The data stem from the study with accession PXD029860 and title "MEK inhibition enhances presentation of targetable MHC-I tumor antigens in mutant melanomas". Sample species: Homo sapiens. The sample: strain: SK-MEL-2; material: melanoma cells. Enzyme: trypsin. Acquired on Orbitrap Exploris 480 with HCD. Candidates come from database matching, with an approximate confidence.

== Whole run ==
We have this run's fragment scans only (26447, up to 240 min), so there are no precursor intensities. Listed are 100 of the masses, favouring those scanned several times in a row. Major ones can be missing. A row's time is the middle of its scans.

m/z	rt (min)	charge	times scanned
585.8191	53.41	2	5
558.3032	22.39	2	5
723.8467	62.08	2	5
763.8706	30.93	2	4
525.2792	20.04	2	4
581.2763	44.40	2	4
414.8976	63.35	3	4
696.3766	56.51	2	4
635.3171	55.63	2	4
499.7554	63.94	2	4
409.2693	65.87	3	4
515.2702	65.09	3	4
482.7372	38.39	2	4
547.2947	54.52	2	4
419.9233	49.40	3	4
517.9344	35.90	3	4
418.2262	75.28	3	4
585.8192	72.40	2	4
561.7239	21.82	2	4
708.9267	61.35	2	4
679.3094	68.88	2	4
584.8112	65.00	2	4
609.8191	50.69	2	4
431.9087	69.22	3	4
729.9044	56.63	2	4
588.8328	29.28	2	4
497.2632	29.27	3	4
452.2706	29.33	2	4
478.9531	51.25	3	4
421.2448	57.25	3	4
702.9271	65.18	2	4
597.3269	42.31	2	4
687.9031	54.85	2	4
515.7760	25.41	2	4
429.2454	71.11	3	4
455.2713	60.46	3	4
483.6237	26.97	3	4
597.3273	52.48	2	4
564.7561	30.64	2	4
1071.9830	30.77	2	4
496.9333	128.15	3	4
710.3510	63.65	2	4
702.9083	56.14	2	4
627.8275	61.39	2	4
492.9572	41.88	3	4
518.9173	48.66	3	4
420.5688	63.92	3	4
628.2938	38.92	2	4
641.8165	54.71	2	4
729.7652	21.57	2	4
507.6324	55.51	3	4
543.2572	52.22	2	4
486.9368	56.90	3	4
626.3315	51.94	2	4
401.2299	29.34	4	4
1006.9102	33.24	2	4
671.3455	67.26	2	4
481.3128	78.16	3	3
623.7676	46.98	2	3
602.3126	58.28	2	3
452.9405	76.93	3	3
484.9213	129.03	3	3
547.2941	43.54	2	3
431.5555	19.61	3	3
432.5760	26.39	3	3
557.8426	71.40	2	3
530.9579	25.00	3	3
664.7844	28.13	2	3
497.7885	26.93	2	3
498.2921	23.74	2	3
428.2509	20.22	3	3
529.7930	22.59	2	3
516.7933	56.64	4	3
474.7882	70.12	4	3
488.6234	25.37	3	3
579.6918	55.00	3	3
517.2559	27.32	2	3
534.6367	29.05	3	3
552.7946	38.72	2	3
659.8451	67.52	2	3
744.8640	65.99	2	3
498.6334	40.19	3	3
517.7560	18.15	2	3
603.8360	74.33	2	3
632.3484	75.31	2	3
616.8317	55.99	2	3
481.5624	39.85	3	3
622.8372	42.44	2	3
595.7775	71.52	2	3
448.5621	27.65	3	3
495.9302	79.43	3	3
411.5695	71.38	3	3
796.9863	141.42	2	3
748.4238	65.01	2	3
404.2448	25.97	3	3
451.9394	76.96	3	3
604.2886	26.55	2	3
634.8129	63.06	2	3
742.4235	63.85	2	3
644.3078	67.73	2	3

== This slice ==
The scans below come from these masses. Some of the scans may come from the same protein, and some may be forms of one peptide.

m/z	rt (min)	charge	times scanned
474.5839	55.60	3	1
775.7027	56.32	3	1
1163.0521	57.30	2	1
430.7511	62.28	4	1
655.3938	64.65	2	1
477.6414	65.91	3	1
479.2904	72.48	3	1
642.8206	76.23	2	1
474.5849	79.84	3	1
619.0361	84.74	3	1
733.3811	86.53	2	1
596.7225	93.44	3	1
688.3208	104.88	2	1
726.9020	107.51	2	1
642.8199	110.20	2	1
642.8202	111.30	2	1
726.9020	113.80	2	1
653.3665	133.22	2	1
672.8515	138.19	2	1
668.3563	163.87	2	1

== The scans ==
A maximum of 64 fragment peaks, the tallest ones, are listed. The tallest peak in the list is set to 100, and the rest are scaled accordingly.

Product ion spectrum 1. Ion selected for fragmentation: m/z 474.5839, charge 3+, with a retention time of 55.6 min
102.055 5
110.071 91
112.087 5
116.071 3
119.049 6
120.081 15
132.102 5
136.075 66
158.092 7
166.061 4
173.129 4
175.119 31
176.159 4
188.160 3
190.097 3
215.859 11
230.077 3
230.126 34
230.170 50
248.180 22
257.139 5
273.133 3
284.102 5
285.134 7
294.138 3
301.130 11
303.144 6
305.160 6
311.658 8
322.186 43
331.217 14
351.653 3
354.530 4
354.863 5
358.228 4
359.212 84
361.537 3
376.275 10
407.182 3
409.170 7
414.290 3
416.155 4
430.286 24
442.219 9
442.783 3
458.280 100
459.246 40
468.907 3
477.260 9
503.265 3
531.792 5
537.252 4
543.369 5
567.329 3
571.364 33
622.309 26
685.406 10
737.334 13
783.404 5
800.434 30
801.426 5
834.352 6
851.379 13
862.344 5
Identified fragments: 102.055 imm(E), 110.071 imm(H), 112.087 imm(R-17), 120.081 imm(F), 136.075 imm(Y), 158.092 y1-17, 175.119 y1, 230.077 int. ND, 230.126 y3^2, 230.170 whole tag, 257.139 int. HF-28, 273.133 int. YH-28, 285.134 int. HF, 301.130 int. YH, 303.144 y4-17^2, 305.160 y2-17, 311.658 y4^2, 322.186 y2, 331.217 a1, 359.212 b1, 416.155 int. DYH, 430.286 a2, 442.219 y3-17, 458.280 b2, 459.246 y3, 468.907 prec-17^3, 543.369 a3, 571.364 b3, 622.309 y4, 685.406 b4, 737.334 y5, 783.404 b5-17, 800.434 b5, 834.352 y6-17, 851.379 y6
Peptide: [TMT6plex]-EVINDYHFR
Confidence in the match: near certain, 99%
From: Gamma-interferon-inducible protein 16 (IFI16, Q16666) (or a close relative)

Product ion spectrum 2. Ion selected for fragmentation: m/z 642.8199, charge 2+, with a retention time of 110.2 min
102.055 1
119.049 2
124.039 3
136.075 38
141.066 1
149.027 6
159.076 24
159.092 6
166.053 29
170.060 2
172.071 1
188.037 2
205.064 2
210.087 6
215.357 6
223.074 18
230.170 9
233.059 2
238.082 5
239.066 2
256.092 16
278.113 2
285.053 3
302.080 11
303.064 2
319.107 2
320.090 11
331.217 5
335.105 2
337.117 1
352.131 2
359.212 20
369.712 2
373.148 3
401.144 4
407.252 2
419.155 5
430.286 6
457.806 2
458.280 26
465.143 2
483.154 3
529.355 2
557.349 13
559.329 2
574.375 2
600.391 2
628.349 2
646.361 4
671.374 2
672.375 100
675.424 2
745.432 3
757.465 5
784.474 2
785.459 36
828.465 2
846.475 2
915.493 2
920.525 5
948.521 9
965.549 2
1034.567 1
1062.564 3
Identified fragments: 102.055 imm(E), 159.092 imm(W), 166.053 y1, 230.170 whole tag, 331.217 a1, 352.131 y2, 359.212 b1, 430.286 a2, 458.280 b2, 559.329 b3, 628.349 b4-18, 646.361 b4, 745.432 b5, 828.465 b6-18, 846.475 b6, 915.493 b7-18
Peptide: [TMT6plex]-EVTSVTSWM[Oxidation]
Confidence in the match: near certain, 99%
From: Sorting nexin-14 (SNX14, Q9Y5W7)

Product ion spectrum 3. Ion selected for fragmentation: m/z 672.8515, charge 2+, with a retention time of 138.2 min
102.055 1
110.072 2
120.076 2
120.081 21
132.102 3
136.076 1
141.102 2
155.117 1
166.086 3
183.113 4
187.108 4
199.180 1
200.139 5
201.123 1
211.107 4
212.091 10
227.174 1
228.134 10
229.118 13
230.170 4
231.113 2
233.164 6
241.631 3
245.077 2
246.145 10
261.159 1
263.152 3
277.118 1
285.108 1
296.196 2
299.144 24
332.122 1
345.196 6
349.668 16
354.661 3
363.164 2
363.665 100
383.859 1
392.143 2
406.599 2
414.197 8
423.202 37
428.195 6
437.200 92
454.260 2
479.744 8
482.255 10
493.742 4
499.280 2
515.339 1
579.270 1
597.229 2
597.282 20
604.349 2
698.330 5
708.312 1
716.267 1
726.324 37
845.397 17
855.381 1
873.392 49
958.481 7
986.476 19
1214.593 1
Identified fragments: 102.055 imm(E), 110.072 imm(H), 120.081 imm(F), 132.102 y1, 199.180 int. II-28, 227.174 int. II, 228.134 y2-18, 229.118 y2-17, 230.170 whole tag, 233.164 int. FI-28, 245.077 int. DE, 246.145 y2, 261.159 int. FI, 277.118 int. EF, 345.196 b1, 354.661 b4-18^2, 363.665 b4^2, 392.143 int. DEF, 428.195 b5-18^2, 437.200 b5^2, 454.260 a2, 482.255 b2, 493.742 b6^2, 579.270 b3-18, 597.282 b3, 698.330 a4, 708.312 b4-18, 726.324 b4, 845.397 a5, 855.381 b5-18, 873.392 b5, 958.481 a6, 986.476 b6
Peptide: [TMT6plex]-DHDEFIINL
Confidence in the match: near certain, 99%
From: Cytoplasmic dynein 2 heavy chain 1 (DYNC2H1, Q8NCM8)

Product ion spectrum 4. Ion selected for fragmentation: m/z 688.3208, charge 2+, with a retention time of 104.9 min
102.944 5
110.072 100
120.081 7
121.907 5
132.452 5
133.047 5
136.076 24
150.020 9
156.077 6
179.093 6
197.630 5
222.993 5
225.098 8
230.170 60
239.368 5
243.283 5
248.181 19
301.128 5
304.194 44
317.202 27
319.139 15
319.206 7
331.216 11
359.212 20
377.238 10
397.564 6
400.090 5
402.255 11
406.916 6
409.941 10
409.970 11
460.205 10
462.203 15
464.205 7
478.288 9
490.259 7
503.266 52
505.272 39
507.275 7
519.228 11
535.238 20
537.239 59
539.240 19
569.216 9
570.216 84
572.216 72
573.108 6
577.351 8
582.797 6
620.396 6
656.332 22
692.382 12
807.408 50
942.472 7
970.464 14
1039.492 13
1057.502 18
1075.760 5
Identified fragments: 110.072 imm(H), 120.081 imm(F), 136.076 imm(Y), 230.170 whole tag, 301.128 y2-18, 319.139 y2, 377.238 b1, 478.288 b2, 577.351 b3, 692.382 b4, 807.408 b5, 942.472 a6, 970.464 b6, 1039.492 b7-18, 1057.502 b7
Peptide: [TMT6plex]-FTVDDYSHY
Confidence in the match: near certain, 99%
From: Cytoplasmic dynein 2 heavy chain 1 (DYNC2H1, Q8NCM8)

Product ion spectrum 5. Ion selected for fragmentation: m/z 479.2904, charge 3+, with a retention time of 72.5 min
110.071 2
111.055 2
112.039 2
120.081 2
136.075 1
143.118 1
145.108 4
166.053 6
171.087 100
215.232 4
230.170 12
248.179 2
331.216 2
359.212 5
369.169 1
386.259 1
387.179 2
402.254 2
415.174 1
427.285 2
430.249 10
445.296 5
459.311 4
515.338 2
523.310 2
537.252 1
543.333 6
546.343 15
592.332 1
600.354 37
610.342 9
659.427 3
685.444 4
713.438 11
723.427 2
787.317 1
Identified fragments: 230.170 whole tag, 459.311 y2-64, 523.310 y2, 546.343 y3-64, 592.332 y3-18, 610.342 y3, 659.427 y4-64, 685.444 a5, 713.438 b5, 723.427 y4
Peptide: [TMT6plex]-ALVAELSM[Oxidation]K[TMT6plex]
Confidence in the match: toss-up, 40%
From: Coiled-coil domain-containing protein 146 (CCDC146, Q8IYE0), if the peptide is right

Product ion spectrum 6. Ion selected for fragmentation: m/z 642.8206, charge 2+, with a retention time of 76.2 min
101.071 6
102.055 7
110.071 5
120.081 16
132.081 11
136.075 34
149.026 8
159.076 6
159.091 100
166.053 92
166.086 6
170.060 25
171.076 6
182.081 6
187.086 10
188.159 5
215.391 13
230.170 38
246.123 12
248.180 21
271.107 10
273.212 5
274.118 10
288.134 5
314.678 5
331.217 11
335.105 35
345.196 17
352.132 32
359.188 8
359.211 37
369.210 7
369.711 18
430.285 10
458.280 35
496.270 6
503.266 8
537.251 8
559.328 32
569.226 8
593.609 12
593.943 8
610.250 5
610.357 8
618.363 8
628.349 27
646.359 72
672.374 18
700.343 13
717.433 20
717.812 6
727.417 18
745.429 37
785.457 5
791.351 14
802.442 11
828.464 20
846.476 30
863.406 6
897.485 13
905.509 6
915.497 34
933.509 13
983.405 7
Same precursor as scan 2, but 34 min earlier. The peaks in common include scan 2's b1, b2, b3, b4, b5, b6, y1 and y2.
Identified fragments: 102.055 imm(E), 159.091 imm(W), 166.053 y1, 230.170 whole tag, 246.123 int. SW-28, 274.118 int. SW, 288.134 y2-64, 331.217 a1, 352.132 y2, 359.211 b1, 430.285 a2, 458.280 b2, 559.328 b3, 618.363 a4, 628.349 b4-18, 646.359 b4, 717.433 a5, 727.417 b5-18, 745.429 b5, 828.464 b6-18, 846.476 b6, 905.509 a7, 915.497 b7-18, 933.509 b7
Peptide: [TMT6plex]-EVTSVTSWM[Oxidation]
Confidence in the match: near certain, 98%
From: Sorting nexin-14 (SNX14, Q9Y5W7)

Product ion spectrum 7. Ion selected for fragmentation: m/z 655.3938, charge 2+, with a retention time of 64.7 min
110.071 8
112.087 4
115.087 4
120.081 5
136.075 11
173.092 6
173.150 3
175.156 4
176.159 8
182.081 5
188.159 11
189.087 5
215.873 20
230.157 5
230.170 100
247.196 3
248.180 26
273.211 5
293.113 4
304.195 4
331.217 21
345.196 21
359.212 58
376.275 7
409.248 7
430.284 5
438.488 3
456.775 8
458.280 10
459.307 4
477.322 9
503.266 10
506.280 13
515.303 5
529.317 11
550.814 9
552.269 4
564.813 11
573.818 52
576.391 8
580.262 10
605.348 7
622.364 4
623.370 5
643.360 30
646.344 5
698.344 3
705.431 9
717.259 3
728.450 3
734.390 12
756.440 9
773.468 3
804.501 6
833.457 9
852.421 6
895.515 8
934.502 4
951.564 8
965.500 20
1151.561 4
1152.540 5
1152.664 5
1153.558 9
Identified fragments: 120.081 imm(F), 230.170 whole tag, 331.217 a1, 359.212 b1, 376.275 y1, 459.307 y2-18, 477.322 y2, 506.280 b2, 576.391 y3, 605.348 b3, 705.431 y4, 734.390 b4, 804.501 y5, 833.457 b5, 934.502 b6, 951.564 y6
Peptide: [TMT6plex]-EFVEVTK[TMT6plex]
Confidence in the match: near certain, 99%
From: Albumin (ALB, P02769, Bos taurus), a common contaminant

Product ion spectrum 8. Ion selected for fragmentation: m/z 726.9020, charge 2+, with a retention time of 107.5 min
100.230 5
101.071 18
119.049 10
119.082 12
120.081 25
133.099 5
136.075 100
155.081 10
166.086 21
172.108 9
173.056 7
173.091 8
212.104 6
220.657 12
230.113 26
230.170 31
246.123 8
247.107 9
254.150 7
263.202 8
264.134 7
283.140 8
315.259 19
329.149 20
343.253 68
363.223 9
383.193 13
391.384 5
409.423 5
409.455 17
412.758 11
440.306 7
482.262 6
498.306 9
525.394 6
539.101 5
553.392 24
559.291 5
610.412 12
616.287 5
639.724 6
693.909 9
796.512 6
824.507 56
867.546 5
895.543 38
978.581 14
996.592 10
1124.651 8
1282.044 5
Identified fragments: 101.071 imm(Q), 120.081 imm(F), 136.075 imm(Y), 155.081 int. AT-18, 166.086 y1, 173.056 int. GD, 173.091 int. AT, 212.104 int. TQ-18, 230.113 int. TQ, 230.170 whole tag, 315.259 a1, 329.149 y2, 343.253 b1, 383.193 int. PIGD, 440.306 b2, 482.262 int. PIGDV, 525.394 a3, 553.392 b3, 610.412 b4, 796.512 a6, 824.507 b6, 867.546 a7, 895.543 b7, 978.581 b8-18, 996.592 b8, 1124.651 b9
Peptide: [TMT6plex]-LPIGDVATQYF
Confidence in the match: near certain, 99%
From: T-complex protein 1 subunit eta (CCT7, Q99832)

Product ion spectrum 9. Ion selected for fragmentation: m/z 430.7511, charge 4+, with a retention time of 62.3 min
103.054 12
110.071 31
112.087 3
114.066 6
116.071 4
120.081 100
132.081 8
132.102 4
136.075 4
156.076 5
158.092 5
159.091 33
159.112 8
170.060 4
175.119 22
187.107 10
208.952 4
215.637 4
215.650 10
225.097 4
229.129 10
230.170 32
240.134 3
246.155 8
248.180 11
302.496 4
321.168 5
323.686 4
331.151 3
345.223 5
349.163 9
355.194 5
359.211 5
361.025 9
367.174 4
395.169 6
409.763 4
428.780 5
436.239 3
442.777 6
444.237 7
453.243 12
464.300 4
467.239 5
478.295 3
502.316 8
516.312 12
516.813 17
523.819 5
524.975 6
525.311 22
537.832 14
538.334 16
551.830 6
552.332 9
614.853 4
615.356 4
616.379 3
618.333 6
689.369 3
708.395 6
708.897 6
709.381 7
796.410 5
Identified fragments: 112.087 imm(R-17), 120.081 imm(F), 158.092 y1-17, 159.091 imm(W), 175.119 y1, 229.129 y2-17, 230.170 whole tag, 246.155 y2, 345.223 y3, 516.312 b7^2, 523.819 y7^2, 524.975 y12^3, 551.830 b8^2, 618.333 y5, 689.369 y6
Peptide: FGERALK[TMT6plex]AWSVAR
Confidence in the match: near certain, 99%
From: Albumin (ALB, P02769, Bos taurus), a common contaminant

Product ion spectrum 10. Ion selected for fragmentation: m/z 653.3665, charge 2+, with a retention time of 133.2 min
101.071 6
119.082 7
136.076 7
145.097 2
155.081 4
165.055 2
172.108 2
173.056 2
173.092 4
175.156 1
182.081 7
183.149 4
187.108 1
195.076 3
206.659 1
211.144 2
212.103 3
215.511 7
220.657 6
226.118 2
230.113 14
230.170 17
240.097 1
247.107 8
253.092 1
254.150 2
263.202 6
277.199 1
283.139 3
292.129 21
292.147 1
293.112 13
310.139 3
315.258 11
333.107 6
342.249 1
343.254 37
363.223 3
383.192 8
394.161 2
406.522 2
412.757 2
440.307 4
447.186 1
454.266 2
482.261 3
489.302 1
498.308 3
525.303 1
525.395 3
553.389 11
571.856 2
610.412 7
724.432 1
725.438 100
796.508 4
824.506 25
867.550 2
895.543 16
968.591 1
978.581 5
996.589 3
Compared with scan 8, this peptide measures about 147.07 Da lighter. Recurring here: scan 8's b1, b2, b3, b4, b6, b7 and b8. Moved by the same mass: that scan's y2 to 182.081 (y1 here).
Identified fragments: 101.071 imm(Q), 136.076 imm(Y), 145.097 int. AT-28, 155.081 int. AT-18, 173.056 int. GD, 173.092 int. AT, 182.081 y1, 183.149 int. PI-28, 211.144 int. PI, 212.103 int. TQ-18, 230.113 int. TQ, 230.170 whole tag, 292.129 y2-18, 293.112 y2-17, 310.139 y2, 315.258 a1, 343.254 b1, 383.192 int. PIGD, 394.161 y3-17, 440.307 b2, 482.261 int. PIGDV, 525.395 a3, 553.389 b3, 610.412 b4, 725.438 b5, 796.508 a6, 824.506 b6, 867.550 a7, 895.543 b7, 968.591 a8, 978.581 b8-18, 996.589 b8
Peptide: [TMT6plex]-LPIGDVATQY
Confidence in the match: near certain, 99%
From: T-complex protein 1 subunit eta (CCT7, Q99832)

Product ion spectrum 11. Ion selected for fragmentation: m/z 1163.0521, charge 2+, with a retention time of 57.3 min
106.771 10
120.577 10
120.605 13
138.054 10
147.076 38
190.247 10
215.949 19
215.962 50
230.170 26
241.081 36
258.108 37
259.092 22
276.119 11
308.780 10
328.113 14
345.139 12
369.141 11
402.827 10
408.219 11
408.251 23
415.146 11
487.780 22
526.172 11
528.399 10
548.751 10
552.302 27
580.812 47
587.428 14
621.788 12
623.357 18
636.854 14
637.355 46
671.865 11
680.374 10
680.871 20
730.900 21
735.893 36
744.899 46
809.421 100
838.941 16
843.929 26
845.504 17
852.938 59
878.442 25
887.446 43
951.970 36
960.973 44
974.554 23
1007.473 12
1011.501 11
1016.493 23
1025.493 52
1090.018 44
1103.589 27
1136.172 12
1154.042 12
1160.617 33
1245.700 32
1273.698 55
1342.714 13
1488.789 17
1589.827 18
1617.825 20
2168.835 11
Identified fragments: 147.076 y1, 230.170 whole tag, 258.108 y2-18, 259.092 y2-17, 276.119 y2, 345.139 int. SQE, 587.428 b1, 671.865 b8-18^2, 680.871 b8^2, 735.893 b9-18^2, 744.899 b9^2, 809.421 b10^2, 843.929 b11-18^2, 845.504 b3, 852.938 b11^2, 887.446 b12-18^2, 951.970 b13-18^2, 960.973 b13^2, 974.554 b4, 1016.493 b14-18^2, 1025.493 b14^2, 1090.018 b15^2, 1103.589 b5, 1154.042 prec-18^2, 1160.617 b6, 1245.700 a7, 1273.698 b7, 1342.714 b8-18, 1488.789 b9, 1617.825 b10
Peptide: [TMT6plex]-K[TMT6plex]EEEEGISQESSEEEQ
Confidence in the match: near certain, 99%
From: High mobility group protein HMG-I/HMG-Y (HMGA1, P17096)

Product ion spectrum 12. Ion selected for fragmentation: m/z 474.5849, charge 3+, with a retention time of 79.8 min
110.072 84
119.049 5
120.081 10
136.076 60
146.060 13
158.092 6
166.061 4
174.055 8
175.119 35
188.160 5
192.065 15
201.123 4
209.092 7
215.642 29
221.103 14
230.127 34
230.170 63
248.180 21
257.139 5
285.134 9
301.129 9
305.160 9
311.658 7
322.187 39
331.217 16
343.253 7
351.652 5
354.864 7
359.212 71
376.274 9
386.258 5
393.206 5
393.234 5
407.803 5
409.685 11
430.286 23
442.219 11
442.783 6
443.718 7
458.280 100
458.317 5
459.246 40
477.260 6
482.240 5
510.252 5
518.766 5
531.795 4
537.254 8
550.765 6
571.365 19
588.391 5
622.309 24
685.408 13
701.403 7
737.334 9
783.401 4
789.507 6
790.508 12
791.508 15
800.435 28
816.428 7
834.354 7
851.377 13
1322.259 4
Same precursor as scan 1, but 24 min later. Recurring here: scan 1's y1, y2, y3, y3^2, y4, y4^2, y5 and y6.
Identified fragments: 110.072 imm(H), 120.081 imm(F), 136.076 imm(Y), 158.092 y1-17, 175.119 y1, 230.127 y3^2, 230.170 whole tag, 257.139 int. HF-28, 285.134 int. HF, 301.129 int. YH, 305.160 y2-17, 311.658 y4^2, 322.187 y2, 331.217 a1, 359.212 b1, 430.286 a2, 442.219 y3-17, 458.280 b2, 459.246 y3, 571.365 b3, 622.309 y4, 685.408 b4, 737.334 y5, 783.401 b5-17, 800.435 b5, 834.354 y6-17, 851.377 y6
Peptide: [TMT6plex]-EVINDYHFR
Confidence in the match: near certain, 99%
From: Gamma-interferon-inducible protein 16 (IFI16, Q16666) (or a close relative)

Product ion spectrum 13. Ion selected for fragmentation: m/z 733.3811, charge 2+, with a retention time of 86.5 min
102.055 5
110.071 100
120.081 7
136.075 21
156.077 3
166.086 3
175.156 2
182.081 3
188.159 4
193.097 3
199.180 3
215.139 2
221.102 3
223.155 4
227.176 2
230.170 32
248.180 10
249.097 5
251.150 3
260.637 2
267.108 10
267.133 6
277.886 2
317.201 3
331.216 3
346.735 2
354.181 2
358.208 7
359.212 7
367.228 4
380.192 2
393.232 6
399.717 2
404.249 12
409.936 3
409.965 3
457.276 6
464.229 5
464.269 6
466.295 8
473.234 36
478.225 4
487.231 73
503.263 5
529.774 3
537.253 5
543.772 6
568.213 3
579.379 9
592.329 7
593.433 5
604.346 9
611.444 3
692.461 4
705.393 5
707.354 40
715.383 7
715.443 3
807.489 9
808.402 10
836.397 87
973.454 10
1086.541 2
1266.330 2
Identified fragments: 102.055 imm(E), 110.071 imm(H), 120.081 imm(F), 136.075 imm(Y), 166.086 y1, 199.180 int. LI-28, 215.139 int. IT, 223.155 int. HL-28, 227.176 int. LI, 230.170 whole tag, 249.097 int. EH-18, 251.150 int. HL, 267.108 int. EH, 267.133 y2, 380.192 int. EHL, 393.232 b1, 464.269 b2, 478.225 b6-18^2, 487.231 b6^2, 543.772 b7^2, 592.329 b3, 707.354 b4, 808.402 a5, 836.397 b5, 973.454 b6, 1086.541 b7
Peptide: [TMT6plex]-YAQDEHLITF
Confidence in the match: near certain, 99%
From: U5 small nuclear ribonucleoprotein 200 kDa helicase (SNRNP200, O75643)

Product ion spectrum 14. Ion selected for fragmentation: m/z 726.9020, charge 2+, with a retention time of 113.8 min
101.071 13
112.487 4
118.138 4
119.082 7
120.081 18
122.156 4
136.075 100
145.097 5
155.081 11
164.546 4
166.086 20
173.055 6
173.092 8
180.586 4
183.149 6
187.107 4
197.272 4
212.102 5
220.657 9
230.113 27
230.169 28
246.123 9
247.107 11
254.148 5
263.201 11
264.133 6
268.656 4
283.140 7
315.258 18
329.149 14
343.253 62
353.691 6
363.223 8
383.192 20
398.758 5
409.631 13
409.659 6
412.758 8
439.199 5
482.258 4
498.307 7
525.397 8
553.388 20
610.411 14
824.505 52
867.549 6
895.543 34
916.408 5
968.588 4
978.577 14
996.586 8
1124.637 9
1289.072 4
The same precursor as scan 8, but 6 min later. Shared peaks include that scan's b3, b4, b6, b7, b8, b9, y1 and y2.
Identified fragments: 101.071 imm(Q), 120.081 imm(F), 136.075 imm(Y), 145.097 int. AT-28, 155.081 int. AT-18, 166.086 y1, 173.055 int. GD, 173.092 int. AT, 212.102 int. TQ-18, 230.113 int. TQ, 230.169 whole tag, 315.258 a1, 329.149 y2, 343.253 b1, 383.192 int. PIGD, 439.199 y3-18, 482.258 int. PIGDV, 525.397 a3, 553.388 b3, 610.411 b4, 824.505 b6, 867.549 a7, 895.543 b7, 968.588 a8, 978.577 b8-18, 996.586 b8, 1124.637 b9
Peptide: [TMT6plex]-LPIGDVATQYF
Confidence in the match: near certain, 99%
From: T-complex protein 1 subunit eta (CCT7, Q99832)

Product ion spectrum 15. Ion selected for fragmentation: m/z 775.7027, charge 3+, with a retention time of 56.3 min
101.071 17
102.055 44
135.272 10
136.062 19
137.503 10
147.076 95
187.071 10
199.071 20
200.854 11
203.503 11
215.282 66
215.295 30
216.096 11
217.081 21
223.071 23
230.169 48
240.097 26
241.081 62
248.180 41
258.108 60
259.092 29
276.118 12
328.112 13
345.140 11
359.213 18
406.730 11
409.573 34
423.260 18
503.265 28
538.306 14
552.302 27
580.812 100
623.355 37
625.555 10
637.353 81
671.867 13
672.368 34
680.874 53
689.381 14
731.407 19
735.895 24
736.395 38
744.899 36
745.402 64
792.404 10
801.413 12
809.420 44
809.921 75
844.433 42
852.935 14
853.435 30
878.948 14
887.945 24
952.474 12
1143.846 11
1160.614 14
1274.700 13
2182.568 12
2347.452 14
The same neutral mass as scan 11, at another charge. The peaks in common include scan 11's b6, b8^2, b9^2, b10^2, b11^2, y1 and y2.
Identified fragments: 101.071 imm(Q), 102.055 imm(E), 147.076 y1, 187.071 int. EG, 199.071 int. ES-18, 216.096 int. SQ, 217.081 int. ES, 230.169 whole tag, 258.108 y2-18, 259.092 y2-17, 276.118 y2, 345.140 int. SQE, 423.260 b3^2, 552.302 b5^2, 580.812 b6^2, 637.353 b7^2, 671.867 b8-18^2, 680.874 b8^2, 735.895 b9-18^2, 736.395 b9-18^2 isotope, 744.899 b9^2, 745.402 b9^2 isotope, 809.420 b10^2, 809.921 b10^2 isotope, 852.935 b11^2, 887.945 b12-17^2, 1160.614 b6
Peptide: [TMT6plex]-K[TMT6plex]EEEEGISQESSEEEQ
Confidence in the match: near certain, 99%
From: High mobility group protein HMG-I/HMG-Y (HMGA1, P17096)

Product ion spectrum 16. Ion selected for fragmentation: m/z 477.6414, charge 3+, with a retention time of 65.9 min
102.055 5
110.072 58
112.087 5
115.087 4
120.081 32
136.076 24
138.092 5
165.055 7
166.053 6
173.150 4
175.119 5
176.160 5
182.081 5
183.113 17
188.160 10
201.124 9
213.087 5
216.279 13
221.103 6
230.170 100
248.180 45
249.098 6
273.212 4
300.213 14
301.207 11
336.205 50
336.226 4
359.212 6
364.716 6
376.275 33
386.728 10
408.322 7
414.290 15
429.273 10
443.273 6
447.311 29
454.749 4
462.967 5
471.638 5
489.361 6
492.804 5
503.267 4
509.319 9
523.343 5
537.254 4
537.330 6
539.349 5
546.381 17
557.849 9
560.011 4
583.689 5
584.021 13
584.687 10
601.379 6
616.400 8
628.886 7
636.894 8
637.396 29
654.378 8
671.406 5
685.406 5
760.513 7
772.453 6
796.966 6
Identified fragments: 112.087 imm(R-17), 230.170 whole tag, 336.205 b4^2, 376.275 y1, 386.728 b5^2, 429.273 y6-18^2, 443.273 b6^2, 447.311 y2, 471.638 prec-18^3, 492.804 b7^2, 539.349 b3-17, 546.381 y3, 654.378 b4-17, 671.406 b4, 760.513 y5, 772.453 b5
Peptide: [TMT6plex]-RVADTIVAK[TMT6plex]
Confidence in the match: near certain, 98%
From: Cytoplasmic dynein 2 heavy chain 1 (DYNC2H1, Q8NCM8)

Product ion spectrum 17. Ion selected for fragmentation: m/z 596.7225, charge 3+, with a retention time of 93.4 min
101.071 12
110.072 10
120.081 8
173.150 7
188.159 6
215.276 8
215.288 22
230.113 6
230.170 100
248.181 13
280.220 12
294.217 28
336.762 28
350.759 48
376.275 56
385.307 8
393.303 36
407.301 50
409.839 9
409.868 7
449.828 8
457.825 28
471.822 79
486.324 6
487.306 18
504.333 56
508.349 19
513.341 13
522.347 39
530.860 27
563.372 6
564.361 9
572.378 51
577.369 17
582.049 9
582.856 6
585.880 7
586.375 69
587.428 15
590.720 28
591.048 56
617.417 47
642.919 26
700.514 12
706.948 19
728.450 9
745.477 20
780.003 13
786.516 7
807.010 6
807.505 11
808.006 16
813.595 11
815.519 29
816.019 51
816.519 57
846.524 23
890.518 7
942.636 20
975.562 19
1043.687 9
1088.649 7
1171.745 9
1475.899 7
Identified fragments: 230.170 whole tag, 294.217 b1^2, 350.759 b2^2, 376.275 y1, 407.301 b3^2, 471.822 b4^2, 586.375 y3-18, 587.428 b1, 590.720 prec-18^3, 591.048 prec-17^3, 700.514 b2, 706.948 b8^2, 813.595 b3, 942.636 b4, 975.562 y6, 1088.649 y7
Peptide: [TMT6plex]-K[TMT6plex]LLEELLN[Deamidated]K[TMT6plex]
Confidence in the match: likely, 80%
From: Exocyst complex component 2 (EXOC2, Q96KP1), if the peptide is right

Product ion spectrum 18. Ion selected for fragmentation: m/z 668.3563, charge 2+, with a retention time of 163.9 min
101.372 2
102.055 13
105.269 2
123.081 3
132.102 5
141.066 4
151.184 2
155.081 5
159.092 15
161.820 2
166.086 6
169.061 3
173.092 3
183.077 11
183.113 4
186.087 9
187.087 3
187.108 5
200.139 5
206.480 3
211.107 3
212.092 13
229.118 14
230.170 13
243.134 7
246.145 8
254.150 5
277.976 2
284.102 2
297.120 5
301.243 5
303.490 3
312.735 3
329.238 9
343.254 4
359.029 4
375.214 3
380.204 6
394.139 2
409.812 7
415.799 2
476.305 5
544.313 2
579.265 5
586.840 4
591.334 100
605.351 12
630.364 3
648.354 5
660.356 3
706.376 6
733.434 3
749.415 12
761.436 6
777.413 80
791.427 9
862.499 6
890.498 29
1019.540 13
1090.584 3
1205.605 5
Identified fragments: 102.055 imm(E), 132.102 y1, 159.092 imm(W), 186.087 int. AN, 229.118 y2-17, 230.170 whole tag, 243.134 int. IE, 246.145 y2, 301.243 a1, 329.238 b1, 476.305 b2, 591.334 b3, 749.415 a4, 777.413 b4, 862.499 a5, 890.498 b5, 1019.540 b6, 1090.584 b7
Peptide: [TMT6plex]-VFDWIEANL
Confidence in the match: very likely, 90%
From: Eukaryotic translation initiation factor 4 gamma 1 (EIF4G1, Q04637)

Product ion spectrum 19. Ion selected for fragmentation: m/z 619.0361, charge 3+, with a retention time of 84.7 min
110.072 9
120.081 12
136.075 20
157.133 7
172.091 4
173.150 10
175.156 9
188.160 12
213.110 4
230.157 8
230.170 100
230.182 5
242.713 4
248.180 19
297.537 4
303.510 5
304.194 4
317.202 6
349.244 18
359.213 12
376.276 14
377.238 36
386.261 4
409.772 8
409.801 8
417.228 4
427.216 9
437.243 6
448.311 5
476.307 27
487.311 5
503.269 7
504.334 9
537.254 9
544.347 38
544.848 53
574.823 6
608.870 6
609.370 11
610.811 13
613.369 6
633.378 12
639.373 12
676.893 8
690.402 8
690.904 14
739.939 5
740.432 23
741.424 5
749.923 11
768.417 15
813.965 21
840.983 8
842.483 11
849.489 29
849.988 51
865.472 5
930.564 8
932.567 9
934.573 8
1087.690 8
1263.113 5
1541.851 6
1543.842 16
Identified fragments: 120.081 imm(F), 136.075 imm(Y), 230.170 whole tag, 349.244 a1, 376.276 y1, 377.238 b1, 448.311 a2, 476.307 b2, 487.311 y2-17, 504.334 y2, 544.347 y5^2, 608.870 y6^2, 613.369 prec-17^3, 633.378 y3, 639.373 b3, 690.402 y7^2, 739.939 y8^2, 768.417 b4, 865.472 b5, 1087.690 y5
Peptide: [TMT6plex]-FVYEPK[TMT6plex]EQK[TMT6plex]
Confidence in the match: near certain, 99%
From: Gamma-interferon-inducible protein 16 (IFI16, Q16666)

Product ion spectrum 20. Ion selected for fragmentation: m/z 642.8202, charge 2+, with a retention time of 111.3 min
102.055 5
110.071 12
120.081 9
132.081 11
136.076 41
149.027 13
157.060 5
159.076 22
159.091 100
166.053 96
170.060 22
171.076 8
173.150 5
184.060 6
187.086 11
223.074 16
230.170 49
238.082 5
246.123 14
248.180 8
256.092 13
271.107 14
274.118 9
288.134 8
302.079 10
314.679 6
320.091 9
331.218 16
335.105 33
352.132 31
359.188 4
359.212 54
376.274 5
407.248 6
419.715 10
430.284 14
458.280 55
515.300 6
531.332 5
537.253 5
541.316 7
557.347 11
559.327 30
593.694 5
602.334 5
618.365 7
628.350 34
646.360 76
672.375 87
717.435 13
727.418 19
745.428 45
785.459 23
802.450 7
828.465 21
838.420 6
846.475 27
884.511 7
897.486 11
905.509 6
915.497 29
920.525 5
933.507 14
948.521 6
The same precursor as scan 2. Shared peaks include scan 2's b1, b2, b3, b4, b5, b6, y1 and y2.
Identified fragments: 102.055 imm(E), 159.091 imm(W), 166.053 y1, 230.170 whole tag, 246.123 int. SW-28, 274.118 int. SW, 288.134 y2-64, 331.218 a1, 352.132 y2, 359.212 b1, 430.284 a2, 458.280 b2, 531.332 a3, 541.316 b3-18, 559.327 b3, 618.365 a4, 628.350 b4-18, 646.360 b4, 717.435 a5, 727.418 b5-18, 745.428 b5, 828.465 b6-18, 846.475 b6, 905.509 a7, 915.497 b7-18, 933.507 b7
Peptide: [TMT6plex]-EVTSVTSWM[Oxidation]
Confidence in the match: near certain, 99%
From: Sorting nexin-14 (SNX14, Q9Y5W7)

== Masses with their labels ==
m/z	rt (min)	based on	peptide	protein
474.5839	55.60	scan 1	[TMT6plex]-EVINDYHFR	IFI16 (or a close relative)
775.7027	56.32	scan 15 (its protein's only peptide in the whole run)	[TMT6plex]-K[TMT6plex]EEEEGISQESSEEEQ	HMGA1 (rests on one peptide)
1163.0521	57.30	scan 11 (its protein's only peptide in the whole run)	[TMT6plex]-K[TMT6plex]EEEEGISQESSEEEQ	HMGA1 (rests on one peptide)
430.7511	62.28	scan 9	FGERALK[TMT6plex]AWSVAR	ALB of Bos taurus, a contaminant
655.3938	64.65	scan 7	[TMT6plex]-EFVEVTK[TMT6plex]	ALB of Bos taurus, a contaminant
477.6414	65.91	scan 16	[TMT6plex]-RVADTIVAK[TMT6plex]	DYNC2H1
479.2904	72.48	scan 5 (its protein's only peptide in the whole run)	[TMT6plex]-ALVAELSM[Oxidation]K[TMT6plex] (only a guess)	CCDC146, if the peptide is right (rests on one peptide)
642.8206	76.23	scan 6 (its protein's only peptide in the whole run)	[TMT6plex]-EVTSVTSWM[Oxidation]	SNX14 (rests on one peptide)
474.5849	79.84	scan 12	[TMT6plex]-EVINDYHFR	IFI16 (or a close relative)
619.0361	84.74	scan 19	[TMT6plex]-FVYEPK[TMT6plex]EQK[TMT6plex]	IFI16
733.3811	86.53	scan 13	[TMT6plex]-YAQDEHLITF	SNRNP200
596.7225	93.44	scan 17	[TMT6plex]-K[TMT6plex]LLEELLN[Deamidated]K[TMT6plex] (uncertain)	EXOC2, if the peptide is right
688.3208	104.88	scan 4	[TMT6plex]-FTVDDYSHY	DYNC2H1
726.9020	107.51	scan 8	[TMT6plex]-LPIGDVATQYF	CCT7
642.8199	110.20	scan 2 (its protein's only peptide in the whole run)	[TMT6plex]-EVTSVTSWM[Oxidation]	SNX14 (rests on one peptide)
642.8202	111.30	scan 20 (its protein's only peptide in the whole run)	[TMT6plex]-EVTSVTSWM[Oxidation]	SNX14 (rests on one peptide)
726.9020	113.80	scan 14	[TMT6plex]-LPIGDVATQYF	CCT7
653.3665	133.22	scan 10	[TMT6plex]-LPIGDVATQY	CCT7
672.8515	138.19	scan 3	[TMT6plex]-DHDEFIINL	DYNC2H1
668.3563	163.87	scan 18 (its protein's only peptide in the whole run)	[TMT6plex]-VFDWIEANL	EIF4G1 (rests on one peptide)

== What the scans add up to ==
- Scans 1, 12 and 19: 2 peptides of Gamma-interferon-inducible protein 16 (IFI16, Q16666). These scans cover residues 15-23 and 589-597 of its 785 residues. 1 of the peptides could also come from a close relative.
- Scans 3, 4 and 16: 3 peptides of Cytoplasmic dynein 2 heavy chain 1 (DYNC2H1, Q8NCM8). These scans cover residues 1235-1243, 2184-2192 and 2484-2492 of its 4307 residues.
- Scans 7 and 9: 2 peptides of Albumin (ALB, P02769, Bos taurus), a common contaminant. These scans cover residues 229-241 and 250-256 of its 607 residues.
- Scans 8, 10 and 14: 2 peptides of T-complex protein 1 subunit eta (CCT7, Q99832). These scans cover residues 293-303 of its 543 residues.